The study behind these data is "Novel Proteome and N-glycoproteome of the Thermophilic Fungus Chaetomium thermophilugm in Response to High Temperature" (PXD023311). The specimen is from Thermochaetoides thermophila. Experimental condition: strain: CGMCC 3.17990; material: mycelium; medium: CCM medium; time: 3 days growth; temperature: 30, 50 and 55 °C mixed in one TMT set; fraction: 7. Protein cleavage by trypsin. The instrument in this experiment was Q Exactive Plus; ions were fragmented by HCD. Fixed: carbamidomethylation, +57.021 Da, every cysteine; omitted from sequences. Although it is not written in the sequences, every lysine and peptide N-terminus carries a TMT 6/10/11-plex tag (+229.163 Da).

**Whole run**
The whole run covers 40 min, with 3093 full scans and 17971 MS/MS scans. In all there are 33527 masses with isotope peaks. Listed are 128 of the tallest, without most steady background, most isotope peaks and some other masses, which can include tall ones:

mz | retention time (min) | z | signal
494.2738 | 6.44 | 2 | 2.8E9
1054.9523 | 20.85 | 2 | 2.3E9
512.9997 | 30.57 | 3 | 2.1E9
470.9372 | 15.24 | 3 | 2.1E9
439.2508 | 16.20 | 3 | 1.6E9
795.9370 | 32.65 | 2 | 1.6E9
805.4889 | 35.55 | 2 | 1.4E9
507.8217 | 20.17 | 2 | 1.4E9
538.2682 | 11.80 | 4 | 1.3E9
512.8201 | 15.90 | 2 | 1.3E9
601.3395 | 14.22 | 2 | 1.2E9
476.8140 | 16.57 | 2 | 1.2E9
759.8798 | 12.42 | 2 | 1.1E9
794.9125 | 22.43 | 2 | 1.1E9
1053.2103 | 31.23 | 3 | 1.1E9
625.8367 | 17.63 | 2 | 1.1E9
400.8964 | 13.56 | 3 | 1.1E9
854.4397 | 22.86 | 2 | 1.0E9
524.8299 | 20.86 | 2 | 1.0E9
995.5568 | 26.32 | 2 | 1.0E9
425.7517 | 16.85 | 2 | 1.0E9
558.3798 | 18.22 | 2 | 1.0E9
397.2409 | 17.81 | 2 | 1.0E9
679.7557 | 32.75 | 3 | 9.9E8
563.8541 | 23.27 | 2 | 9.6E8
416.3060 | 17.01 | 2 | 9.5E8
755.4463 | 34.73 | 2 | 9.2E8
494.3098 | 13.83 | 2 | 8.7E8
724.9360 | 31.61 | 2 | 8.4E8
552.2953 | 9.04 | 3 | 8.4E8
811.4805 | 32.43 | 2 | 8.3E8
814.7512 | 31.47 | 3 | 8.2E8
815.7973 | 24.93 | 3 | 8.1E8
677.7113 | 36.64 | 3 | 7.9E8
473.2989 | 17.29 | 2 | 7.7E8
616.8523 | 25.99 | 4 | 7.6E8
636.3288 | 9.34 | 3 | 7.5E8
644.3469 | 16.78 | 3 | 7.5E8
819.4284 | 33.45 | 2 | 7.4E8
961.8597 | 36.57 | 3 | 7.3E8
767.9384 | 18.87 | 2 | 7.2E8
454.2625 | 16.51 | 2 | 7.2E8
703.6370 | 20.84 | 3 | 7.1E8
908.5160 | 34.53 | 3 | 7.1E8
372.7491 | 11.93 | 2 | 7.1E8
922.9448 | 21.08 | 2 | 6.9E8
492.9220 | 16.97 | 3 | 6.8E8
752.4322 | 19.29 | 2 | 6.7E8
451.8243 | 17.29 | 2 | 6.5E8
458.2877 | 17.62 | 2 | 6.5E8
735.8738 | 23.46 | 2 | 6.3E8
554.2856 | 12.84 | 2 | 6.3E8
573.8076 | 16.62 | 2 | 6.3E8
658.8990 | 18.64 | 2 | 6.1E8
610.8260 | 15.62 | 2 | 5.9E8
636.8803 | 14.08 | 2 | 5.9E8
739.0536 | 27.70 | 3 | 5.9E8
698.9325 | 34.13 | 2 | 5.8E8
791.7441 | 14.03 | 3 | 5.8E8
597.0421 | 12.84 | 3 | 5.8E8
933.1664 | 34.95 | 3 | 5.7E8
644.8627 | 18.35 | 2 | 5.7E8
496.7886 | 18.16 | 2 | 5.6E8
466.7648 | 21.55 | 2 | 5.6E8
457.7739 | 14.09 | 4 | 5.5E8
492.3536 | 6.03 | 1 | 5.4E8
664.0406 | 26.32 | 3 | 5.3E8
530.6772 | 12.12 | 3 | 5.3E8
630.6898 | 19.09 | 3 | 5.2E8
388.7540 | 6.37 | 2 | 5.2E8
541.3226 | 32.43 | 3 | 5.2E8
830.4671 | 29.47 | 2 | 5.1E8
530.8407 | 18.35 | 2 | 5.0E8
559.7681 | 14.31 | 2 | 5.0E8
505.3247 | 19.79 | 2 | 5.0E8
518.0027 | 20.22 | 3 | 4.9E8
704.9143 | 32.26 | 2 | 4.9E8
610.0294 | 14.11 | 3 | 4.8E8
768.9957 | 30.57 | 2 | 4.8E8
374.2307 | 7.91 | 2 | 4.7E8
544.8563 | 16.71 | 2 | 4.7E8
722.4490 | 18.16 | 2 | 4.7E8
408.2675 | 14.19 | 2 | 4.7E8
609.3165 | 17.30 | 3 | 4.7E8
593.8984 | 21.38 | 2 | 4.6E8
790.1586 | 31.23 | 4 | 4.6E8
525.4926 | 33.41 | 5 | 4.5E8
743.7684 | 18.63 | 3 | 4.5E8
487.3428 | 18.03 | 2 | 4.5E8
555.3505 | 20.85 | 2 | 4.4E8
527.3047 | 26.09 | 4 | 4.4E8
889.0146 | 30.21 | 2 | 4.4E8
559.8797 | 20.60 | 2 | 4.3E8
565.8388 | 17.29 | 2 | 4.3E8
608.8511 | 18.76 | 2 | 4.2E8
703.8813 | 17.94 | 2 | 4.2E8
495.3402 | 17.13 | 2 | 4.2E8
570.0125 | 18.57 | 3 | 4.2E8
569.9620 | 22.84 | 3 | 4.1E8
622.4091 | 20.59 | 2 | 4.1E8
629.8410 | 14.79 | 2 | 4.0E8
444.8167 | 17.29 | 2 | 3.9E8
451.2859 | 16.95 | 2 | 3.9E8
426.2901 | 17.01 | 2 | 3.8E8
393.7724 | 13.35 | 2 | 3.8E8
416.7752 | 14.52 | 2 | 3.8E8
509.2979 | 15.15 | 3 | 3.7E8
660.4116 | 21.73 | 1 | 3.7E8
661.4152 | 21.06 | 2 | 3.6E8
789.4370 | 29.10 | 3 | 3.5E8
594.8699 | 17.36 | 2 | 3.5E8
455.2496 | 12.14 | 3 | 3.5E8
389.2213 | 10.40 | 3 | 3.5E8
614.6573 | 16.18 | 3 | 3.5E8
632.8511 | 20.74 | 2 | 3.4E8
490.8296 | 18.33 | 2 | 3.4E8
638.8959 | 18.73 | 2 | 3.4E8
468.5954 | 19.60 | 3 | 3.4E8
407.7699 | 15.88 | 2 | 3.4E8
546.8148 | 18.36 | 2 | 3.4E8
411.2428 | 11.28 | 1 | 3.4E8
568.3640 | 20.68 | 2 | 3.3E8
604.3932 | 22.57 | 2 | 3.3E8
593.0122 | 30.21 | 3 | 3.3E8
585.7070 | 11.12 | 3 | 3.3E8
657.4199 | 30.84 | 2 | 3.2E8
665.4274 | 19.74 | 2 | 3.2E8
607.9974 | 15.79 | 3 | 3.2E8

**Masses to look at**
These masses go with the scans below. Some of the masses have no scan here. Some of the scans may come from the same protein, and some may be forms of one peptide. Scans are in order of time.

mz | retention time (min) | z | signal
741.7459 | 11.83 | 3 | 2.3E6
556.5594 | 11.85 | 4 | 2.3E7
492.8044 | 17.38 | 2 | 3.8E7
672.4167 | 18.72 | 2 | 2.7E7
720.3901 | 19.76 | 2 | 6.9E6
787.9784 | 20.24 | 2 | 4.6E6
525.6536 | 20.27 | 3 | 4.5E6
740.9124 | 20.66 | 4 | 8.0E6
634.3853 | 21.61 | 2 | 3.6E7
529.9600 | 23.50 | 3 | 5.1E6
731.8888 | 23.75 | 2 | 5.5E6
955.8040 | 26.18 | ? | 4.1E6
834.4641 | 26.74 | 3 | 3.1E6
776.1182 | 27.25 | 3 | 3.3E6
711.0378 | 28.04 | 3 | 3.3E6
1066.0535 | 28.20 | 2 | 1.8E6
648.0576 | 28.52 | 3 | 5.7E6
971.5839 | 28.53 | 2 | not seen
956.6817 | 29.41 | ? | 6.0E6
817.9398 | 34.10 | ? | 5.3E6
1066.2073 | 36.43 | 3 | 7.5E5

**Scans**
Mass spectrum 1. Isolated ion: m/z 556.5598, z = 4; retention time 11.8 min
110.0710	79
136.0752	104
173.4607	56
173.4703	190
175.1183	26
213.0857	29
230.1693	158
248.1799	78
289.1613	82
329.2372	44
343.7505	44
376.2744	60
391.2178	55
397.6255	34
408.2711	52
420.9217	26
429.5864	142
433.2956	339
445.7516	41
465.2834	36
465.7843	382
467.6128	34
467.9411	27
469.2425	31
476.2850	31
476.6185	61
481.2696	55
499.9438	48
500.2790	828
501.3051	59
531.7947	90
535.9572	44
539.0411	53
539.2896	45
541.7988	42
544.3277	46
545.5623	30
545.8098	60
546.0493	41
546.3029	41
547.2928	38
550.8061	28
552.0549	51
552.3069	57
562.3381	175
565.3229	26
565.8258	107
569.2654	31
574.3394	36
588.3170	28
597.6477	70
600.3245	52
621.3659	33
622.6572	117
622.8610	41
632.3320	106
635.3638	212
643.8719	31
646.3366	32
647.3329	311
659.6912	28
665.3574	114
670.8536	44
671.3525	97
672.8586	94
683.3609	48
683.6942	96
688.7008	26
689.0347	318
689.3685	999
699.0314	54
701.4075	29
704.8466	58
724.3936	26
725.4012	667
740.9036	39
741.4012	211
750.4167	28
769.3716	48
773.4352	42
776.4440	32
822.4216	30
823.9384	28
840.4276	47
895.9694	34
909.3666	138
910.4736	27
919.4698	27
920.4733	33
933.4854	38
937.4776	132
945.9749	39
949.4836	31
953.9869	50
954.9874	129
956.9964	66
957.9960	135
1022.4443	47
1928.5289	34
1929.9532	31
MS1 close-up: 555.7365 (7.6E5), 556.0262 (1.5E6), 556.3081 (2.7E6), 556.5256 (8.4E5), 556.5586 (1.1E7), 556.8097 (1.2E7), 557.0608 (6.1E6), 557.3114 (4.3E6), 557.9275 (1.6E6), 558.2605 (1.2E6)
Best match: VKEDAERPDYEGK (prob. 99%)
Ion assignments:
m/z 500.2790: b9^3+
m/z 725.4012: y4
m/z 465.7843: b4^2+
m/z 433.2956: y2
m/z 647.3329: y9^2+
m/z 635.3638: b7-NH3^2+
m/z 741.4012: b9-NH3^2+
m/z 562.3381: y3
m/z 230.1693: intact tag
m/z 429.5864: b7^3+
m/z 937.4776: y6
m/z 565.8258: b6^2+
m/z 632.3320: y12^3+
m/z 136.0752: immonium Y
m/z 597.6477: b11^3+
m/z 376.2744: y1
m/z 501.3051: b5^2+
m/z 704.8466: y10^2+
m/z 552.3069: precursor-NH3^4+
m/z 408.2711: b3^2+
m/z 552.0549: precursor-H2O^4+
m/z 769.3716: y11^2+
m/z 840.4276: y5
m/z 544.3277: y3-H2O
m/z 329.2372: b1
m/z 343.7505: b2^2+
m/z 740.9036: b9-H2O^2+
m/z 547.2928: y7^2+
m/z 895.9694: b11^2+
m/z 643.8719: b7^2+
m/z 469.2425: y6^2+
m/z 822.4216: y5-H2O
m/z 213.0857: int. PD
m/z 919.4698: y6-H2O

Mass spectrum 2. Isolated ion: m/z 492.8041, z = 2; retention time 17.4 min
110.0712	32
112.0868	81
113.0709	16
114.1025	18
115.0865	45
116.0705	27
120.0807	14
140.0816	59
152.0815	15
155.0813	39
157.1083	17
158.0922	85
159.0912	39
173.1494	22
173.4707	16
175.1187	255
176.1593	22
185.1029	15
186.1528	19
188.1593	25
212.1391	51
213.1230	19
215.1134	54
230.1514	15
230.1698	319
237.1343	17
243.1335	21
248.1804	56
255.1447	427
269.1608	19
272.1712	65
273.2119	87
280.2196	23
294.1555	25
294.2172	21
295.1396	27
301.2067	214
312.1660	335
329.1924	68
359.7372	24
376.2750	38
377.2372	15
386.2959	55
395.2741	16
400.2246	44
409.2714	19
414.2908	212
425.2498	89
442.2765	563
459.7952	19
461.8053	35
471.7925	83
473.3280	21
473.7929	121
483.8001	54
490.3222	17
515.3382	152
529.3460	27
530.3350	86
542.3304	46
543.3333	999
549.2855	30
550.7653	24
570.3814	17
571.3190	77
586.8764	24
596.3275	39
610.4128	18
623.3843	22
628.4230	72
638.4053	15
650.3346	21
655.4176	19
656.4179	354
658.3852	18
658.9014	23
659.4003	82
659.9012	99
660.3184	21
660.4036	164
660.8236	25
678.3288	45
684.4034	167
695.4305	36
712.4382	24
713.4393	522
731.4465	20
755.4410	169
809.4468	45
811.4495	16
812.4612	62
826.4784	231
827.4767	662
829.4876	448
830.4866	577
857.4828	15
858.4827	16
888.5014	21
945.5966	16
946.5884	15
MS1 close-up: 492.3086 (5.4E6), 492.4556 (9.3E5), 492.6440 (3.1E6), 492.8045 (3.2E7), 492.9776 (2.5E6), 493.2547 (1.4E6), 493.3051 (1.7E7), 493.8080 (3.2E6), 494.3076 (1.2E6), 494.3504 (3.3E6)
Best match: ALELGPR (prob. 99%)
Ion assignments:
m/z 543.3333: b3
m/z 442.2765: y4
m/z 713.4393: b5
m/z 255.1447: y2-NH3
m/z 656.4179: b4
m/z 312.1660: y3-NH3
m/z 230.1698: intact tag
m/z 175.1187: y1
m/z 301.2067: b1
m/z 414.2908: b2
m/z 684.4034: y6
m/z 515.3382: a3
m/z 425.2498: y4-NH3
m/z 273.2119: a1
m/z 158.0922: y1-NH3
m/z 112.0868: immonium R-NH3
m/z 571.3190: y5
m/z 628.4230: a4
m/z 329.1924: y3
m/z 272.1712: y2
m/z 386.2959: a2
m/z 483.8001: precursor-H2O^2+
m/z 155.0813: int. GP
m/z 695.4305: b5-H2O
m/z 243.1335: int. LE
m/z 157.1083: y1-H2O
m/z 638.4053: b4-H2O

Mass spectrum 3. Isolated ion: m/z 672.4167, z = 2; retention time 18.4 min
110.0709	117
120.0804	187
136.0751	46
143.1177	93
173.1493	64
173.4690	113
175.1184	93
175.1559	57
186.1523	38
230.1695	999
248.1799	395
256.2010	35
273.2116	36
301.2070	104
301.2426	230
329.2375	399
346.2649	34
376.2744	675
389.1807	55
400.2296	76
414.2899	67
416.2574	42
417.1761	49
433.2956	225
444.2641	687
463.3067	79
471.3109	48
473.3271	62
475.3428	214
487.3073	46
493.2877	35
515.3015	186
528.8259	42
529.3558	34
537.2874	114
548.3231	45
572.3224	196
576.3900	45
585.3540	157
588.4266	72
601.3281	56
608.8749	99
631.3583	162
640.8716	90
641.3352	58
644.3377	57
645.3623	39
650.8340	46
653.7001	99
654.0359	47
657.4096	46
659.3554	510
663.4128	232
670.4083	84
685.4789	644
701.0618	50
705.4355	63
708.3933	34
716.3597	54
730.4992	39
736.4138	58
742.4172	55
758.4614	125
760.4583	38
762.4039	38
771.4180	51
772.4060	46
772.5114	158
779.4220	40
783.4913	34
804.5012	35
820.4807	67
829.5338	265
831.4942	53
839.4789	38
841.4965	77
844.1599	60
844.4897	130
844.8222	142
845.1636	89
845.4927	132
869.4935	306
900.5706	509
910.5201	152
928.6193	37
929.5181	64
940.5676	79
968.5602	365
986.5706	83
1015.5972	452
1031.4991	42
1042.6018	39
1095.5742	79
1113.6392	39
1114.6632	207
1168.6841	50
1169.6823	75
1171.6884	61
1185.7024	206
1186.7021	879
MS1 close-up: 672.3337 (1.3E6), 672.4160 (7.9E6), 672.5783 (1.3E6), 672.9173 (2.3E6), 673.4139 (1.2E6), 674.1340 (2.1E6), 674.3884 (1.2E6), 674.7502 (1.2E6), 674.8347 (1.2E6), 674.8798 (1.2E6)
Best match: VN(+0.98)AGSPLVK (prob. 99%)
Ion assignments:
m/z 230.1695: intact tag
m/z 444.2641: b2
m/z 376.2744: y1
m/z 685.4789: y4
m/z 659.3554: b5
m/z 900.5706: y7
m/z 1015.5972: y8
m/z 329.2375: b1
m/z 968.5602: b8
m/z 869.4935: b7
m/z 829.5338: y6
m/z 663.4128: precursor-H2O^2+
m/z 301.2426: a1
m/z 475.3428: y2
m/z 572.3224: b4
m/z 515.3015: b3
m/z 631.3583: a5
m/z 772.5114: y5
m/z 940.5676: a8
m/z 841.4965: a7
m/z 588.4266: y3
m/z 487.3073: a3

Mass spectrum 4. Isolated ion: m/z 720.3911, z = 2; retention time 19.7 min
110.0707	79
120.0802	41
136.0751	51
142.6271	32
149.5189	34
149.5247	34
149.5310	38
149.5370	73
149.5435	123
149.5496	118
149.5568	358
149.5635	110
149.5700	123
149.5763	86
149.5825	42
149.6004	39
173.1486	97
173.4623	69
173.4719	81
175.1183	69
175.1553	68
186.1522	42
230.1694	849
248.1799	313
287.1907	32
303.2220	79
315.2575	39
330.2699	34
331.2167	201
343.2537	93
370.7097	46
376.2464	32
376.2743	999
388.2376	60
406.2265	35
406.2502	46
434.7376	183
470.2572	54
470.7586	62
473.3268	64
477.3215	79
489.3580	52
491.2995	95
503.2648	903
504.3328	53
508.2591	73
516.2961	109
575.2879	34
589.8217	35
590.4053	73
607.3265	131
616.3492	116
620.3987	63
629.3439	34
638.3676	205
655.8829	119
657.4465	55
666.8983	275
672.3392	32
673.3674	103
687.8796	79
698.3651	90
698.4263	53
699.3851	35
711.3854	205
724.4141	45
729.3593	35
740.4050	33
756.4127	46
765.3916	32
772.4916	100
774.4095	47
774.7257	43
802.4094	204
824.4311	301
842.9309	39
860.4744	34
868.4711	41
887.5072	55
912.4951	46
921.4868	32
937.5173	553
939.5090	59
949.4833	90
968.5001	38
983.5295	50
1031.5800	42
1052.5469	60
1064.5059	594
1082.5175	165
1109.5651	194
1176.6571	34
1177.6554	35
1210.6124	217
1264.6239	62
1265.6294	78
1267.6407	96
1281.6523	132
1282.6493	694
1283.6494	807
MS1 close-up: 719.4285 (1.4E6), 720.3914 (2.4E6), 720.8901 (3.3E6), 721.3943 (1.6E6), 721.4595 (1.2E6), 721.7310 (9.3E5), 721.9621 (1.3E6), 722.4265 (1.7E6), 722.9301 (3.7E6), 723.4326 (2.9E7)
Best match: TGDIGEFDK (prob. 99%)
Ion assignments:
m/z 376.2743: y1
m/z 503.2648: b3
m/z 230.1694: intact tag
m/z 1064.5059: b8
m/z 937.5173: y6
m/z 824.4311: y5
m/z 711.3854: precursor-H2O^2+
m/z 638.3676: y3
m/z 802.4094: b6
m/z 331.2167: b1
m/z 1109.5651: y8
m/z 616.3492: b4
m/z 673.3674: b5
m/z 491.2995: y2
m/z 949.4833: b7
m/z 303.2220: a1
m/z 388.2376: b2
m/z 1052.5469: y7
m/z 120.0802: immonium F
m/z 921.4868: a7

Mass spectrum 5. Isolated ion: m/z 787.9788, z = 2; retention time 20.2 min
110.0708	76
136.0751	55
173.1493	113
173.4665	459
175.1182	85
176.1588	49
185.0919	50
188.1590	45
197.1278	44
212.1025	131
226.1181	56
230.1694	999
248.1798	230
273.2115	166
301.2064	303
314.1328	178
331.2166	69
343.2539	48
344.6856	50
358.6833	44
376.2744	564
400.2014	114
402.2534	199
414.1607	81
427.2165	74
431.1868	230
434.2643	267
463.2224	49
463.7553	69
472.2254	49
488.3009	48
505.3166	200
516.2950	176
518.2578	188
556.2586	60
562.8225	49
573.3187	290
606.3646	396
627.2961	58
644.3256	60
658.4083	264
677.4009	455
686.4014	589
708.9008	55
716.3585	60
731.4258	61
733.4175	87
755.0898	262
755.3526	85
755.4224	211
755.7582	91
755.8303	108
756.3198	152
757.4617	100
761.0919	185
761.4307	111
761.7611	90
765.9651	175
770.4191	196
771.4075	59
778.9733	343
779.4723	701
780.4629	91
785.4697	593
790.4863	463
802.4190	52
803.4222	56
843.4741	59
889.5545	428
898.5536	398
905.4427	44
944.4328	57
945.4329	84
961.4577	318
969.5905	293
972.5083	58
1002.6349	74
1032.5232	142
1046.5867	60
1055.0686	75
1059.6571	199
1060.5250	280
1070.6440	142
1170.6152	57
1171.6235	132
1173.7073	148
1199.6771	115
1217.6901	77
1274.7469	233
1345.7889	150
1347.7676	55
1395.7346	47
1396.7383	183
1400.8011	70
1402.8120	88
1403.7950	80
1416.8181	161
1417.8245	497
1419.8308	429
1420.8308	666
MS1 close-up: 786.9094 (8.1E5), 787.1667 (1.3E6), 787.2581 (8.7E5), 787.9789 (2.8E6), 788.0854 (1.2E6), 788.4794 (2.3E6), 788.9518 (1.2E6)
Best match: ATNGIVLATEK (prob. 99%)
Ion assignments:
m/z 230.1694: intact tag
m/z 785.4697: b6
m/z 686.4014: b5
m/z 376.2744: y1
m/z 790.4863: y5
m/z 677.4009: y4
m/z 889.5545: y6
m/z 898.5536: b7
m/z 606.3646: y3
m/z 778.9733: precursor-H2O^2+
m/z 301.2064: b1
m/z 969.5905: b8
m/z 573.3187: b4
m/z 658.4083: a5
m/z 1274.7469: y10
m/z 505.3166: y2
m/z 1059.6571: y8
m/z 402.2534: b2
m/z 516.2950: b3
m/z 273.2115: a1
m/z 1173.7073: y9
m/z 1070.6440: b9
m/z 1199.6771: b10
m/z 1002.6349: y7
m/z 488.3009: a3

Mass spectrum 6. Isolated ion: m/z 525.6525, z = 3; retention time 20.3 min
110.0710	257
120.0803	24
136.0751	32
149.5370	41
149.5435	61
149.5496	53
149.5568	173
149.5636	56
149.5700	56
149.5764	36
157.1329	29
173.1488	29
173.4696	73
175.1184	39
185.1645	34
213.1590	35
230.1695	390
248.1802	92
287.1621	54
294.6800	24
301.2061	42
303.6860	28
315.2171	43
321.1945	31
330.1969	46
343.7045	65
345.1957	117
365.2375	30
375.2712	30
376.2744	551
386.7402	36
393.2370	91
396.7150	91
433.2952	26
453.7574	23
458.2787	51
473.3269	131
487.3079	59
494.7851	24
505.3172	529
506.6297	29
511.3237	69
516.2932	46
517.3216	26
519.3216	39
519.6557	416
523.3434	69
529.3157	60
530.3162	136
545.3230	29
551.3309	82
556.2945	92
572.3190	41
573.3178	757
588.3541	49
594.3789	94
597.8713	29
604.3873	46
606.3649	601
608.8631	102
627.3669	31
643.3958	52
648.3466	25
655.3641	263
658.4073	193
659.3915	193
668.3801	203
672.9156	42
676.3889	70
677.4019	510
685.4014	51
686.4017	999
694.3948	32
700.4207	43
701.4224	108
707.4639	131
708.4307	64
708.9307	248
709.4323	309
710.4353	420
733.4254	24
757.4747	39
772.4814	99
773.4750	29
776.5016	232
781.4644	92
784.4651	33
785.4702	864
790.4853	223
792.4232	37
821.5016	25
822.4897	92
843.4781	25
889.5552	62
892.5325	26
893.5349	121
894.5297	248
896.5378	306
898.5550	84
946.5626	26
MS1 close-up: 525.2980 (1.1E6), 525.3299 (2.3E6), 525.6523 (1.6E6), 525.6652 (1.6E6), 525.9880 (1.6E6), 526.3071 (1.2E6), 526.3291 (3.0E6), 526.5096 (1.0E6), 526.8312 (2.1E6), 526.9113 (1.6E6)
The same neutral mass as scan 5, at another charge and at about the same time. Recurring here: that scan's b6, b7, y1, y2, y3, y4, y5 and y6.
Best match: ATNGIVLATEK (prob. 99%)
Ion assignments:
m/z 686.4017: b5
m/z 785.4702: b6
m/z 573.3178: b4
m/z 606.3649: y3
m/z 376.2744: y1
m/z 505.3172: y2
m/z 677.4019: y4
m/z 519.6557: precursor-H2O^3+
m/z 230.1695: intact tag
m/z 790.4853: y5
m/z 659.3915: y4-H2O
m/z 658.4073: a5
m/z 772.4814: y5-H2O
m/z 556.2945: b4-NH3
m/z 898.5550: b7
m/z 889.5552: y6
m/z 487.3079: y2-H2O
m/z 588.3541: y3-H2O
m/z 516.2932: b3
m/z 330.1969: y4-H2O^2+
m/z 301.2061: b1
m/z 757.4747: a6
m/z 386.7402: y5-H2O^2+
m/z 213.1590: int. IV
m/z 185.1645: int. IV-CO
m/z 545.3230: a4
m/z 303.6860: y3^2+
m/z 294.6800: y3-H2O^2+

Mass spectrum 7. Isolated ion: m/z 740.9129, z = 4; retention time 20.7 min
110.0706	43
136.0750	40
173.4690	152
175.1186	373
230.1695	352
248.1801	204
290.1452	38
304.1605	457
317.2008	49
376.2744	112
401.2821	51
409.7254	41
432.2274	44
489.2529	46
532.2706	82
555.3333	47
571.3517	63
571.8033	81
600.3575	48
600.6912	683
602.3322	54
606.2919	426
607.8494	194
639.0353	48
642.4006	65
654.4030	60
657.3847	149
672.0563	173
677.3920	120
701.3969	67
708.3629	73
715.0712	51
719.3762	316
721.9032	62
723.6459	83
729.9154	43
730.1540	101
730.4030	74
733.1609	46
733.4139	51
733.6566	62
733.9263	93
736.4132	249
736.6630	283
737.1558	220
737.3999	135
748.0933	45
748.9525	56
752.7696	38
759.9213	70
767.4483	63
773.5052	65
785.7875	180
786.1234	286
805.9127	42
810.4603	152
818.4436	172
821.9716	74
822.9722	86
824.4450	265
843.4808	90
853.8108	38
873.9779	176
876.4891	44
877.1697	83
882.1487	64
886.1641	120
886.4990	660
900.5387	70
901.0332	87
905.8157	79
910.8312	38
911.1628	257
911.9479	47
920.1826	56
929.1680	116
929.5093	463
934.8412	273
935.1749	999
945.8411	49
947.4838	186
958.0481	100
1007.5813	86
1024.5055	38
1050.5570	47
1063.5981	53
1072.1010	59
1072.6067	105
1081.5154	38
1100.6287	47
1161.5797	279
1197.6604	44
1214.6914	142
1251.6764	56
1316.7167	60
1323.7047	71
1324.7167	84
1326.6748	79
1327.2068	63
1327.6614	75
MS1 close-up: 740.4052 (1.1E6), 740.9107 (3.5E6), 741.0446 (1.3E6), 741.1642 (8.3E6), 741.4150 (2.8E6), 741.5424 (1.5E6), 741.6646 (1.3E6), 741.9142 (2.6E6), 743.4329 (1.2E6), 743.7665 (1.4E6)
Best match: SSSDLVEVDKEVPVKEVEER (prob. 99%)
Ion assignments:
m/z 600.6912: y11^3+
m/z 886.4990: b18^3+
m/z 929.5093: b19^3+
m/z 304.1605: y2
m/z 606.2919: b4
m/z 175.1186: y1
m/z 230.1695: intact tag
m/z 719.3762: b5
m/z 786.1234: y16^3+ isotope
m/z 736.6630: precursor-NH3^4+
m/z 1161.5797: b9
m/z 824.4450: b11^2+
m/z 736.4132: precursor-H2O^4+
m/z 607.8494: y8^2+
m/z 947.4838: b7
m/z 785.7875: y16^3+
m/z 873.9779: b12^2+
m/z 672.0563: y13^3+
m/z 818.4436: b6
m/z 810.4603: b16^3+
m/z 657.3847: y9^2+
m/z 1214.6914: y8
m/z 1072.6067: y14^2+ isotope
m/z 958.0481: y12^2+
m/z 843.4808: b17^3+
m/z 901.0332: y11^2+ isotope
m/z 1007.5813: y13^2+
m/z 532.2706: y4
m/z 759.9213: b10^2+
m/z 900.5387: y11^2+
m/z 701.3969: int. EVDK
m/z 882.1487: y19^3+
m/z 767.4483: b15^3+
m/z 721.9032: y10^2+
m/z 1072.1010: y14^2+
m/z 602.3322: int. DKE
m/z 1063.5981: y14-NH3^2+
m/z 715.0712: y14^3+
m/z 317.2008: b1
m/z 639.0353: y12^3+
m/z 748.0933: y15^3+
m/z 1197.6604: y8-NH3

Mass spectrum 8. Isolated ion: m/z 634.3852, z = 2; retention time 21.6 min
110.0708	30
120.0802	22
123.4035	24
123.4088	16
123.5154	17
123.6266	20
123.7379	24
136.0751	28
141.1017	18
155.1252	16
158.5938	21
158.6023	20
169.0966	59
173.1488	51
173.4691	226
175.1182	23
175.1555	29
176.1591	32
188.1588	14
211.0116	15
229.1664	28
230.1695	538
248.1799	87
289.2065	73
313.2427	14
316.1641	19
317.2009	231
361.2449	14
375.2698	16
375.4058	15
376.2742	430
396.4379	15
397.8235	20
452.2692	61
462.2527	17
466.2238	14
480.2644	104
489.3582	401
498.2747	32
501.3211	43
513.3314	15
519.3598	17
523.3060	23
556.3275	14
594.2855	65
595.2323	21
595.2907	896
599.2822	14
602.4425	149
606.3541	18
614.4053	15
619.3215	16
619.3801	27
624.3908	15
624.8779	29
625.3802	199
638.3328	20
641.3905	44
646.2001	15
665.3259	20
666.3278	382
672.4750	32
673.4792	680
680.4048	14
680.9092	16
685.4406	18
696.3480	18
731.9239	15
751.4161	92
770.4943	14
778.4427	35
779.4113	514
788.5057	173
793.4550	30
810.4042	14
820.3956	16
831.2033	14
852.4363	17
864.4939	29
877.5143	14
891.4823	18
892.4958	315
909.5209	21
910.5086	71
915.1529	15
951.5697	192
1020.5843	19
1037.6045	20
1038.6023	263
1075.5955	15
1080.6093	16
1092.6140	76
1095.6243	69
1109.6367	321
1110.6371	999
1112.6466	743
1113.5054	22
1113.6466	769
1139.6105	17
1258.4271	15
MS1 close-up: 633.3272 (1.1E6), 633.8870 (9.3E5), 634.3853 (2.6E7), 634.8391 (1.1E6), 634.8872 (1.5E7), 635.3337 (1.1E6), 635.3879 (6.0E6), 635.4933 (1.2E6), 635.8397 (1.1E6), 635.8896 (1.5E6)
Best match: SYDAILK (prob. 99%)
Ion assignments:
m/z 595.2907: b3
m/z 673.4792: y4
m/z 230.1695: intact tag
m/z 779.4113: b5
m/z 376.2742: y1
m/z 489.3582: y2
m/z 666.3278: b4
m/z 892.4958: b6
m/z 317.2009: b1
m/z 625.3802: precursor-H2O^2+
m/z 951.5697: y6
m/z 788.5057: y5
m/z 602.4425: y3
m/z 480.2644: b2
m/z 751.4161: a5
m/z 289.2065: a1
m/z 452.2692: a2
m/z 136.0751: immonium Y
m/z 638.3328: a4
m/z 462.2527: b2-H2O
m/z 770.4943: y5-H2O

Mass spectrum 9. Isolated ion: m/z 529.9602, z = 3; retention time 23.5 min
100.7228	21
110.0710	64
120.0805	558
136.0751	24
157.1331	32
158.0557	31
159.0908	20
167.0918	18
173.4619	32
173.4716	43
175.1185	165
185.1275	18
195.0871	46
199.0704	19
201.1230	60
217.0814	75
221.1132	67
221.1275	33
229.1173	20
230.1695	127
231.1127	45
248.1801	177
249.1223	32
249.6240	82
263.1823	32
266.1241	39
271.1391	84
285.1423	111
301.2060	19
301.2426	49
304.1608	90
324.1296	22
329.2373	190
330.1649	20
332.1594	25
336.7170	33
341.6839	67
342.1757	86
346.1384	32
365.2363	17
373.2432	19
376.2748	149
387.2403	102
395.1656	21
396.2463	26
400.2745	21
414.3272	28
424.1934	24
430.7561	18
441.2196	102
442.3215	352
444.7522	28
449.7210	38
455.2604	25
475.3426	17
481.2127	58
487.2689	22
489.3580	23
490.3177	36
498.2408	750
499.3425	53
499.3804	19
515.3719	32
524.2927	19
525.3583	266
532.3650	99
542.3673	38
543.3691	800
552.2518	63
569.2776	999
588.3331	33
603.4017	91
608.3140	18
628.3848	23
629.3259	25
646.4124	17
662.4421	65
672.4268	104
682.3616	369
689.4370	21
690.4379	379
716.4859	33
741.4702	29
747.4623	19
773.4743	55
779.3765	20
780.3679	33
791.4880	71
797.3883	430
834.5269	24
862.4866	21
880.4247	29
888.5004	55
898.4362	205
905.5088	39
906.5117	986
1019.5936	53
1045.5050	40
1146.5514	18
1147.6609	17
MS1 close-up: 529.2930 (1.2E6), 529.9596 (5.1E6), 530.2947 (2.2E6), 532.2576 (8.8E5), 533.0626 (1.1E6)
Best match: VITFTDLAGHER (prob. 99%)
Ion assignments:
m/z 569.2776: y5
m/z 906.5117: b6
m/z 543.3691: b3
m/z 498.2408: y4
m/z 120.0805: immonium F
m/z 797.3883: y7
m/z 690.4379: b4
m/z 682.3616: y6
m/z 442.3215: b2
m/z 525.3583: b3-H2O
m/z 898.4362: y8
m/z 329.2373: b1
m/z 175.1185: y1
m/z 230.1695: intact tag
m/z 285.1423: y5^2+
m/z 672.4268: b4-H2O
m/z 441.2196: y3
m/z 304.1608: y2
m/z 249.6240: y4^2+
m/z 217.0814: int. TD
m/z 791.4880: b5
m/z 221.1132: y3^2+
m/z 341.6839: y6^2+
m/z 662.4421: a4
m/z 110.0710: immonium H
m/z 552.2518: y5-NH3
m/z 201.1230: int. DL-CO
m/z 481.2127: y4-NH3
m/z 773.4743: b5-H2O
m/z 888.5004: b6-H2O
m/z 1019.5936: b7
m/z 301.2426: a1
m/z 195.0871: int. GH
m/z 231.1127: int. TF-H2O
m/z 1045.5050: y9
m/z 266.1241: int. AGH
m/z 449.7210: y8^2+
m/z 780.3679: y7-NH3
m/z 221.1275: int. TF-CO
m/z 249.1223: int. TF
m/z 157.1331: int. LA-CO
m/z 515.3719: a3
m/z 880.4247: y8-H2O
m/z 414.3272: a2
m/z 424.1934: y3-NH3
m/z 324.1296: int. GHE
m/z 395.1656: int. AGHE
m/z 229.1173: int. DL
m/z 779.3765: y7-H2O
m/z 330.1649: int. TDL
m/z 199.0704: int. TD-H2O
m/z 167.0918: int. GH-CO
m/z 185.1275: int. LA
m/z 1146.5514: y10
m/z 1147.6609: b9

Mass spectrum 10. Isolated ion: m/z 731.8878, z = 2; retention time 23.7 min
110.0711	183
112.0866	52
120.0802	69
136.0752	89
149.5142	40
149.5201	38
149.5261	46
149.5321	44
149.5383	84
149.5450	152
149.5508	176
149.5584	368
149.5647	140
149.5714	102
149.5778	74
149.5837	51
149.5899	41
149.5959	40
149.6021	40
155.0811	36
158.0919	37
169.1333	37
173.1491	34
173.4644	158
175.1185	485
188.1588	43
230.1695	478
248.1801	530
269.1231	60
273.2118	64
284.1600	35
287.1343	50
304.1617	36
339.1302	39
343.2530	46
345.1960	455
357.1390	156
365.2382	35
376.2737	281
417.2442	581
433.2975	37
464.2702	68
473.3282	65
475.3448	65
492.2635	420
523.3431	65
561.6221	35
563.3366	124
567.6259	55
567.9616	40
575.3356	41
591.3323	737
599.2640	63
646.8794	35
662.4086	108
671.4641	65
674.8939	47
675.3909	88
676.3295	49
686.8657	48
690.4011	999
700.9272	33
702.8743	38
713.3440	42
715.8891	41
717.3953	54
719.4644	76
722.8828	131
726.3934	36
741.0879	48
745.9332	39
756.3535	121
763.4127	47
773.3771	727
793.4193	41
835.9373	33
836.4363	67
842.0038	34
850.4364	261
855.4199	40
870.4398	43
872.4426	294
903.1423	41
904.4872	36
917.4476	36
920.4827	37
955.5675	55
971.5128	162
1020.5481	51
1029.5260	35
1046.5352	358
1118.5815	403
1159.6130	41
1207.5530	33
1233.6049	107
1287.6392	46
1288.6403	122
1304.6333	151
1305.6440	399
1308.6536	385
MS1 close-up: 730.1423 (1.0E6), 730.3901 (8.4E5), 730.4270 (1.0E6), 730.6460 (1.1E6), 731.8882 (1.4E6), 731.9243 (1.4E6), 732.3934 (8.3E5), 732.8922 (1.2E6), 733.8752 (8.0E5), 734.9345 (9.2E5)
Best match: DFVVPGSDLER (prob. 99%)
Ion assignments:
m/z 690.4011: b4
m/z 591.3323: b3
m/z 773.3771: y7
m/z 417.2442: y3
m/z 175.1185: y1
m/z 230.1695: intact tag
m/z 345.1960: b1
m/z 492.2635: b2
m/z 1118.5815: y10
m/z 1046.5352: b8
m/z 872.4426: y8
m/z 971.5128: y9
m/z 357.1390: int. PGSD
m/z 722.8828: precursor-H2O^2+
m/z 563.3366: a3
m/z 756.3535: y7-NH3
m/z 662.4086: a4
m/z 120.0802: immonium F
m/z 464.2702: a2
m/z 599.2640: int. PGSDLE
m/z 112.0866: immonium R-NH3
m/z 287.1343: y2-NH3
m/z 676.3295: y6
m/z 1159.6130: b9
m/z 855.4199: y8-NH3
m/z 158.0919: y1-NH3
m/z 304.1617: y2
m/z 155.0811: int. PG

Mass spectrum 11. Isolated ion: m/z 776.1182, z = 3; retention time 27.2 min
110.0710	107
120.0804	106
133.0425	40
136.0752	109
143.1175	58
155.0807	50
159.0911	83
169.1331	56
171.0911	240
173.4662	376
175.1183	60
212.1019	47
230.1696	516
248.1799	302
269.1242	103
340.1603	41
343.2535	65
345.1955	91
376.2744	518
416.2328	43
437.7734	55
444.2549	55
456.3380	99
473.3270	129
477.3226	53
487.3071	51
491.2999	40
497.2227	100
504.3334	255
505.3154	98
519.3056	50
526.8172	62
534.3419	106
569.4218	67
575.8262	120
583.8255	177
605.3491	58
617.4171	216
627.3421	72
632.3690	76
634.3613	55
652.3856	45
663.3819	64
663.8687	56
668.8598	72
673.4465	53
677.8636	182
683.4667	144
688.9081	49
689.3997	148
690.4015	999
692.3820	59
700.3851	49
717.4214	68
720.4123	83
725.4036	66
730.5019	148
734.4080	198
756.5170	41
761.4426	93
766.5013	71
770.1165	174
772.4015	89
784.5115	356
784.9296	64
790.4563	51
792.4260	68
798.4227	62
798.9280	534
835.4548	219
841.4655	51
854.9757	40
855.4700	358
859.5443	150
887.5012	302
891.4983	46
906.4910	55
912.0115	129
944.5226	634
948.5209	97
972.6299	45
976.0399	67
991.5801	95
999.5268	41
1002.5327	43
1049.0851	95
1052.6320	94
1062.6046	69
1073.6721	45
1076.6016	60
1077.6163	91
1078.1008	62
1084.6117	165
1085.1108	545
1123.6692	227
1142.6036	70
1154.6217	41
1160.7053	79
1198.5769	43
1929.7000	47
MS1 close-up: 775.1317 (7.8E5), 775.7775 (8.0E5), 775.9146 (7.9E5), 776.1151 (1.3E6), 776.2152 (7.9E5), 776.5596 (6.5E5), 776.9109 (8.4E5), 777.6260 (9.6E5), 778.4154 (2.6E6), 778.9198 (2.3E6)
Best match: DATKYESTLELLQK (prob. 99%)
Ion assignments:
m/z 798.9280: b10^2+
m/z 376.2744: y1
m/z 230.1696: intact tag
m/z 855.4700: b11^2+
m/z 504.3334: y2
m/z 617.4171: y3
m/z 734.4080: b9^2+
m/z 677.8636: b8^2+
m/z 583.8255: b6^2+
m/z 770.1165: precursor-H2O^3+
m/z 859.5443: y5
m/z 730.5019: y4
m/z 912.0115: b12^2+
m/z 136.0752: immonium Y
m/z 991.5801: y13^2+
m/z 345.1955: b1
m/z 1160.7053: y8
m/z 627.3421: b7^2+
m/z 668.8598: b8-H2O^2+
m/z 976.0399: b13^2+
m/z 725.4036: b9-H2O^2+
m/z 437.7734: b4^2+
m/z 487.3071: y2-NH3
m/z 519.3056: b5^2+
m/z 1073.6721: y7
m/z 972.6299: y6
m/z 416.2328: b2

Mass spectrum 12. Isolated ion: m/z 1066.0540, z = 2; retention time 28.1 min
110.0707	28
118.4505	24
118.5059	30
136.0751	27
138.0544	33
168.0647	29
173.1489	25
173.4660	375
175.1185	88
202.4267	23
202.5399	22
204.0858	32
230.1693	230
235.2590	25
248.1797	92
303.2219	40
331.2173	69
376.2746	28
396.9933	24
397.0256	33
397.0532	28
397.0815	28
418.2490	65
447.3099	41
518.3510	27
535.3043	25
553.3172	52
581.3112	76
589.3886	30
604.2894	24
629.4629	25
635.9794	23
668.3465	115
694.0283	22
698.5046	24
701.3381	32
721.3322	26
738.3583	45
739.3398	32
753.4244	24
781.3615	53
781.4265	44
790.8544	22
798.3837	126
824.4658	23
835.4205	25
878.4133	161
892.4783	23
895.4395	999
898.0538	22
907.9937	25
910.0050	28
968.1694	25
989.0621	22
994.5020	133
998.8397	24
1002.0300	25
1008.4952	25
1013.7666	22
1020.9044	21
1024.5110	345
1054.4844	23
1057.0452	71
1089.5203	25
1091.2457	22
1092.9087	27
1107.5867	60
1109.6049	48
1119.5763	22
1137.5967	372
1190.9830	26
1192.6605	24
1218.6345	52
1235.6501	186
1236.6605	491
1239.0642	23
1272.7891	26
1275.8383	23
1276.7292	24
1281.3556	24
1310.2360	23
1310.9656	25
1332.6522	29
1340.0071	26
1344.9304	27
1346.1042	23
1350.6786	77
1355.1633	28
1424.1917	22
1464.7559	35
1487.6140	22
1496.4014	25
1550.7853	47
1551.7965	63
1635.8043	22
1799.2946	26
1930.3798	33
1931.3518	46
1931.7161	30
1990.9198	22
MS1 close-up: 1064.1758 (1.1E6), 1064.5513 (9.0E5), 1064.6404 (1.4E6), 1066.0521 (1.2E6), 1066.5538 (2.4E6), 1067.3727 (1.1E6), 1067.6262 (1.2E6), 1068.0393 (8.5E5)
Best match: TSYSLDQIVPPPNWER (prob. 99%)
Ion assignments:
m/z 895.4395: y7
m/z 1236.6605: b9
m/z 1137.5967: b8
m/z 1024.5110: b7
m/z 230.1693: intact tag
m/z 1235.6501: y10
m/z 878.4133: y7-NH3
m/z 994.5020: y8
m/z 798.3837: y6
m/z 668.3465: b4
m/z 175.1185: y1
m/z 1350.6786: y11
m/z 581.3112: b3
m/z 1057.0452: precursor-H2O^2+
m/z 331.2173: b1
m/z 418.2490: b2
m/z 1551.7965: y13 isotope
m/z 1107.5867: y9
m/z 781.3615: y6-NH3
m/z 553.3172: a3
m/z 1109.6049: a8
m/z 1550.7853: y13
m/z 781.4265: b5
m/z 303.2219: a1
m/z 701.3381: y5
m/z 136.0751: immonium Y
m/z 721.3322: int. PPPNWE
m/z 1119.5763: b8-H2O

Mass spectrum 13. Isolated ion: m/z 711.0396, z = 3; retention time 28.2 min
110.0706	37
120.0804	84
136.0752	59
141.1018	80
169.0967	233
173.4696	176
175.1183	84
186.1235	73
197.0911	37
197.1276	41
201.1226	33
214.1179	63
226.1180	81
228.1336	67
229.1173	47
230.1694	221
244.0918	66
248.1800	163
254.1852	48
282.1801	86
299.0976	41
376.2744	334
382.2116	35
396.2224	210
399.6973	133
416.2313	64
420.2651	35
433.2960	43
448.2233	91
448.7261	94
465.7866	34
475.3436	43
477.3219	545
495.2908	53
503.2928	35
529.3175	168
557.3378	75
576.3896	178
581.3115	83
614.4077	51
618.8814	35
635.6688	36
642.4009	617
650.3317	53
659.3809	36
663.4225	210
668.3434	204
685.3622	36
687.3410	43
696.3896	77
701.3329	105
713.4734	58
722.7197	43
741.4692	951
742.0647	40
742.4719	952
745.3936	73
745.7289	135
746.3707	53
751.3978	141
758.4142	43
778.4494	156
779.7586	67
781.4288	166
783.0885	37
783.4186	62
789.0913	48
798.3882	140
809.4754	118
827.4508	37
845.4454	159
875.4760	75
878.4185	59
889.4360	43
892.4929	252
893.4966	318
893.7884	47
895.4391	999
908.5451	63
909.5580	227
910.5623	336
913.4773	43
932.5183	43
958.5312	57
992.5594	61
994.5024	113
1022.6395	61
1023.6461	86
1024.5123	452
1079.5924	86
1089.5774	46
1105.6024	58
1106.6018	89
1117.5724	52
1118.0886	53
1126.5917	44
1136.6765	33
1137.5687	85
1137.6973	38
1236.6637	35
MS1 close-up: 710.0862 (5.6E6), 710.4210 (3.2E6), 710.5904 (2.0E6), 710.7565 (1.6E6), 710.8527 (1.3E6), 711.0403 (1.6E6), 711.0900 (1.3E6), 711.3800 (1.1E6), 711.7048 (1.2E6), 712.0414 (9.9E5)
The same neutral mass as scan 12, in a different charge state and at about the same time. The peaks in common include that scan's b5, b7, b9, y1, y5, y6, y7 and y8.
Best match: TSYSLDQIVPPPNWER (prob. 99%)
Ion assignments:
m/z 895.4391: y7
m/z 1024.5123: b7
m/z 230.1694: intact tag
m/z 668.3434: b4
m/z 781.4288: b5
m/z 798.3882: y6
m/z 399.6973: y6^2+
m/z 994.5024: y8
m/z 701.3329: y5
m/z 448.7261: y7^2+ isotope
m/z 448.2233: y7^2+
m/z 175.1183: y1
m/z 581.3115: b3
m/z 878.4185: y7-NH3
m/z 136.0752: immonium Y
m/z 650.3317: b4-H2O
m/z 1089.5774: y9-H2O
m/z 1236.6637: b9
Likely co-fragmented peptide: GELLVPAINVNDSVTK (3+, m/z 709.75): y1 376.2744, b2 416.2313, y2 477.3219, b3 529.3175, y3 576.3896, b4 642.4009, y4 663.4225, b5 741.4692, y5 778.4494, y6 892.4929, b7 909.5580, b8 1022.6395, y8 1105.6024, b9 1136.6765

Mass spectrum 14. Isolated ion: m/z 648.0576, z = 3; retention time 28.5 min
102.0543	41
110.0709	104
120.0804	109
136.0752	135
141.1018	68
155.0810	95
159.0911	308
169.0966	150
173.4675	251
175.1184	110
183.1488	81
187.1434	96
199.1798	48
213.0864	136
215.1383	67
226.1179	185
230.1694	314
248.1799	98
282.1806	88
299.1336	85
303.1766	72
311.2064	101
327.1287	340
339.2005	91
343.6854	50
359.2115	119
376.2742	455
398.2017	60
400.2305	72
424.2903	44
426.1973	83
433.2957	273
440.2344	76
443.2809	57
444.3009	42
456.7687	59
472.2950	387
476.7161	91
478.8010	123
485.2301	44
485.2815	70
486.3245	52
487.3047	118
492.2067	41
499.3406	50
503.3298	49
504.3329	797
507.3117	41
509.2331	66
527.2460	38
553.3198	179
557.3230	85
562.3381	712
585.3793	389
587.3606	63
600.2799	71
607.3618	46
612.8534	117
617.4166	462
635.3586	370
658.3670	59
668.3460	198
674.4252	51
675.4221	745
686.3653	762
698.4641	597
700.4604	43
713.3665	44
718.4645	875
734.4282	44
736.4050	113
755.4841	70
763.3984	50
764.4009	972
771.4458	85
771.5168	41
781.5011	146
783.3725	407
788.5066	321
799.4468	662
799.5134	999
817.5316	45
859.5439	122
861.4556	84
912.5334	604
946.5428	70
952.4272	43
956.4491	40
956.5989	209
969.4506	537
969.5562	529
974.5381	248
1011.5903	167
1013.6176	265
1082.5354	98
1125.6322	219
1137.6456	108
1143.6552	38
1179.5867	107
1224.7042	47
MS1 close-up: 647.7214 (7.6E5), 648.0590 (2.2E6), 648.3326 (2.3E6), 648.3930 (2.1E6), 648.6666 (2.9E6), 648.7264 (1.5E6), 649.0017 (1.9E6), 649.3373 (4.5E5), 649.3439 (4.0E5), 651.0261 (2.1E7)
Best match: ELLLTPDNVTLQK (prob. 99%)
Ion assignments:
m/z 799.5134: b5
m/z 718.4645: y4
m/z 504.3329: y2
m/z 698.4641: b4
m/z 617.4166: y3
m/z 376.2742: y1
m/z 585.3793: b3
m/z 472.2950: b2
m/z 327.1287: int. PDN
m/z 230.1694: intact tag
m/z 1125.6322: b8
m/z 1011.5903: b7
m/z 781.5011: b5-H2O
m/z 359.2115: b1
m/z 487.3047: y2-NH3
m/z 426.1973: int. PDNV
m/z 486.3245: y2-H2O
m/z 1224.7042: b9
m/z 817.5316: y5
m/z 700.4604: y4-H2O
m/z 444.3009: a2
m/z 102.0543: immonium E
m/z 771.5168: a5
m/z 527.2460: int. PDNVT
m/z 1143.6552: y8

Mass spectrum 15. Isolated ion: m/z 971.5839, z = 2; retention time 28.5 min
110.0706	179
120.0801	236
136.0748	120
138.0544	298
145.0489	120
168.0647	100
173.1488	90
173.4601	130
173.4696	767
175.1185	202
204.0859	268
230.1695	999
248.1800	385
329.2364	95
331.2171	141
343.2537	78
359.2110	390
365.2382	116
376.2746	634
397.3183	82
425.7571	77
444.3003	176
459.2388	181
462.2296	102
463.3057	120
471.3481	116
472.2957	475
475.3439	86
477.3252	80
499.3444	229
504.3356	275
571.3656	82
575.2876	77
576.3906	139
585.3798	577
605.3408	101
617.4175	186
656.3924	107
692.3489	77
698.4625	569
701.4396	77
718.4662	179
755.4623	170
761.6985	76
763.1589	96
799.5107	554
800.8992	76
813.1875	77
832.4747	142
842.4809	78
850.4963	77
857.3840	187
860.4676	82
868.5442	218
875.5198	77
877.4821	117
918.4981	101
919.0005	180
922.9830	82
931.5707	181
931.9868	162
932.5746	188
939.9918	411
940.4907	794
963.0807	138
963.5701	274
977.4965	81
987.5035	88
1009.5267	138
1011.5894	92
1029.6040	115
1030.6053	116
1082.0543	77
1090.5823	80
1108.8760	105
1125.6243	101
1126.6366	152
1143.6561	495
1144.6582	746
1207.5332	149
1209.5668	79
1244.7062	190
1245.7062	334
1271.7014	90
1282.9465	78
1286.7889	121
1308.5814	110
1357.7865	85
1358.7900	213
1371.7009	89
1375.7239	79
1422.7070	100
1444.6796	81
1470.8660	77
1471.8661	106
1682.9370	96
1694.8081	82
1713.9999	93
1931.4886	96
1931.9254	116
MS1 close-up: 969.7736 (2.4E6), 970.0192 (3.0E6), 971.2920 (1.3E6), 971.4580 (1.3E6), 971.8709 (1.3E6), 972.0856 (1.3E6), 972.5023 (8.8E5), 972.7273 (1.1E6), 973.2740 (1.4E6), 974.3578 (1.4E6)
The same neutral mass as scan 14, at another charge and at about the same time. Recurring here: scan 14's b5, b7, b8, y1, y2, y3, y4 and y8.
Best match: ELLLTPDNVTLQK (prob. 99%)
Ion assignments:
m/z 230.1695: intact tag
m/z 376.2746: y1
m/z 585.3798: b3
m/z 698.4625: b4
m/z 799.5107: b5
m/z 1143.6561: y8
m/z 472.2957: b2
m/z 359.2110: b1
m/z 504.3356: y2
m/z 1244.7062: y9
m/z 932.5746: y6 isotope
m/z 617.4175: y3
m/z 931.5707: y6
m/z 718.4662: y4
m/z 444.3003: a2
m/z 1126.6366: y8-NH3
m/z 331.2171: a1
m/z 1471.8661: y11 isotope
m/z 1125.6243: b8
m/z 1011.5894: b7
m/z 1357.7865: y10
m/z 701.4396: y4-NH3
m/z 1470.8660: y11

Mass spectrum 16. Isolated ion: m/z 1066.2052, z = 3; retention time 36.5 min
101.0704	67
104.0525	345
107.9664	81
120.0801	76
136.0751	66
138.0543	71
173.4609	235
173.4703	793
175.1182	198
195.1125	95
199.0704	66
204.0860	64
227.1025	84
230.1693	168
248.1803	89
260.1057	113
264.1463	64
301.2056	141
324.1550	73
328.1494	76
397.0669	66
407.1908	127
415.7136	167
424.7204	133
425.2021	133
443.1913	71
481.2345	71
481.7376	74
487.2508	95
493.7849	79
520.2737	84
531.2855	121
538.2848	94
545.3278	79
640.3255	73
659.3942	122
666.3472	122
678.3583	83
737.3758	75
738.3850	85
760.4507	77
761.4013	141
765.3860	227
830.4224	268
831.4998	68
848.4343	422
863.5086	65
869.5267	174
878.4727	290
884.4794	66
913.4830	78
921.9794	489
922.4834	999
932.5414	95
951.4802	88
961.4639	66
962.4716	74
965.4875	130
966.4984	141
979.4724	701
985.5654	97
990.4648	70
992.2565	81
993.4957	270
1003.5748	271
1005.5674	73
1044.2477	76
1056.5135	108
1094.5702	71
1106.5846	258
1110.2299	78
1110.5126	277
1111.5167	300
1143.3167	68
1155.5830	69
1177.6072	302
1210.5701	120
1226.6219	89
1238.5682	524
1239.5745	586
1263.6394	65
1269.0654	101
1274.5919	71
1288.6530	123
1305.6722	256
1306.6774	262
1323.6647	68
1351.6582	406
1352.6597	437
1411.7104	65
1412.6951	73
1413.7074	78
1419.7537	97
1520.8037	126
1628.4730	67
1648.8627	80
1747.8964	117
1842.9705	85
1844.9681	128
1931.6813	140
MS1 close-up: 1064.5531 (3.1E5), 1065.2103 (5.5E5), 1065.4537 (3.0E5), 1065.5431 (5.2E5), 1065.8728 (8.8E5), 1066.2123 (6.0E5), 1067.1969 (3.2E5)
Best match: APFSESMMQLPPETIQAIDISFENIR as its M+3 isotope (prob. 85%); else APFSESMMQLPPETIQ(+0.98)AIDISFENIR as its M+2 isotope (prob. 10%)
The extra dalton could be deamidation or an isotope peak.
Ion assignments (best match):
m/z 922.4834: y16^2+ isotope
m/z 979.4724: b7
m/z 1239.5745: b9 isotope
m/z 1238.5682: b9
m/z 921.9794: y16^2+
m/z 1352.6597: b10 isotope
m/z 848.4343: b6
m/z 1351.6582: b10
m/z 104.0525: immonium M
m/z 1177.6072: y10
m/z 1111.5167: b8 isotope
m/z 878.4727: y7
m/z 1110.5126: b8
m/z 993.4957: y8
m/z 830.4224: b6-H2O
m/z 1306.6774: y11 isotope
m/z 1106.5846: y9
m/z 1305.6722: y11
m/z 765.3860: y6
m/z 175.1182: y1
m/z 230.1693: intact tag
m/z 301.2056: b1
m/z 761.4013: b5
m/z 425.2021: int. PPET
m/z 1288.6530: y11-NH3
m/z 666.3472: int. PPETIQ
m/z 531.2855: y4
m/z 1210.5701: a9
m/z 538.2848: int. PPETI
m/z 951.4802: a7
m/z 1842.9705: y16
m/z 678.3583: y5
m/z 1648.8627: y14
m/z 545.3278: b3
m/z 328.1494: int. PET
m/z 120.0801: immonium F
m/z 962.4716: b7-H2O isotope
m/z 324.1550: int. PPE
m/z 640.3255: int. PETIQA
m/z 1323.6647: a10
m/z 101.0704: immonium Q
m/z 961.4639: b7-H2O

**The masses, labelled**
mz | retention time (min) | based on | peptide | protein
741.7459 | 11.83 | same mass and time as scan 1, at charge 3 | VKEDAERPDYEGK | Ubiquitin carboxyl-terminal hydrolase (G0S5G5)
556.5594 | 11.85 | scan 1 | VKEDAERPDYEGK | Ubiquitin carboxyl-terminal hydrolase (G0S5G5)
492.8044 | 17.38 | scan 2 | ALELGPR | Ubiquitin carboxyl-terminal hydrolase (G0S5G5)
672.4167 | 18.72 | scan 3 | VN(+0.98)AGSPLVK | AMP-dependent synthetase/ligase domain-containing protein (G0S3P9)
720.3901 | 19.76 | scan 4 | TGDIGEFDK | AMP-dependent synthetase/ligase domain-containing protein (G0S3P9)
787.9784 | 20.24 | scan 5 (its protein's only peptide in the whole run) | ATNGIVLATEK | Proteasome subunit alpha type (G0S1K1) (rests on one peptide)
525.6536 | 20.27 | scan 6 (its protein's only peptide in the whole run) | ATNGIVLATEK | Proteasome subunit alpha type (G0S1K1) (rests on one peptide)
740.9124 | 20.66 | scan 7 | SSSDLVEVDKEVPVKEVEER | Endoplasmic reticulum junction formation protein lunapark (G0S0U8)
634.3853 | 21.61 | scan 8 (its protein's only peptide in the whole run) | SYDAILK | Histidine biosynthesis trifunctional protein (G0SF38) (rests on one peptide)
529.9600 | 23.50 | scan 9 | VITFTDLAGHER | GTP-binding protein 1-like protein (G0SFQ3)
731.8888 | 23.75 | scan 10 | DFVVPGSDLER | Ubiquitin carboxyl-terminal hydrolase (G0S5G5)
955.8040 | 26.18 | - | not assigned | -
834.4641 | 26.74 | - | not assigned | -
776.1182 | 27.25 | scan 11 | DATKYESTLELLQK | Endoplasmic reticulum junction formation protein lunapark (G0S0U8)
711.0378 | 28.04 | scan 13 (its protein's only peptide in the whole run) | TSYSLDQIVPPPNWER | CDC50 (rests on one peptide)
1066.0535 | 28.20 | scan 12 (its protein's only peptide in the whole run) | TSYSLDQIVPPPNWER | CDC50 (rests on one peptide)
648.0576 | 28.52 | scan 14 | ELLLTPDNVTLQK | GTP-binding protein 1-like protein (G0SFQ3)
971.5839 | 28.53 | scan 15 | ELLLTPDNVTLQK | GTP-binding protein 1-like protein (G0SFQ3)
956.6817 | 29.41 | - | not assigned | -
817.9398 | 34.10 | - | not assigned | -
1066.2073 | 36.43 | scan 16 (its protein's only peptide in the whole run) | APFSESMMQLPPETIQAIDISFENIR as its M+3 isotope | Histidine biosynthesis trifunctional protein (G0SF38) (rests on one peptide)

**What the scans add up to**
- Scans 1, 2 and 10: 3 peptides of Ubiquitin carboxyl-terminal hydrolase (CTHT_0032880, G0S5G5, Chaetomium thermophilum). These scans cover residues 80-92, 125-135 and 222-228 of its 250 residues.
- Scans 3 and 4: 2 peptides of AMP-dependent synthetase/ligase domain-containing protein (CTHT_0030170, G0S3P9, Chaetomium thermophilum). These scans cover residues 376-384 and 536-544 of its 694 residues.
- Scans 7 and 11: 2 peptides of Endoplasmic reticulum junction formation protein lunapark (CTHT_0011300, G0S0U8, Chaetomium thermophilum). These scans cover residues 126-139 and 340-359 of its 371 residues.
- Scans 8 and 16: 2 peptides of Histidine biosynthesis trifunctional protein (CTHT_0060690, G0SF38, Chaetomium thermophilum). These scans cover residues 456-462 and 499-524 of its 869 residues.
- Scans 9, 14 and 15: 2 peptides of GTP-binding protein 1-like protein (CTHT_0071710, G0SFQ3, Chaetomium thermophilum). These scans cover residues 79-91 and 271-282 of its 536 residues.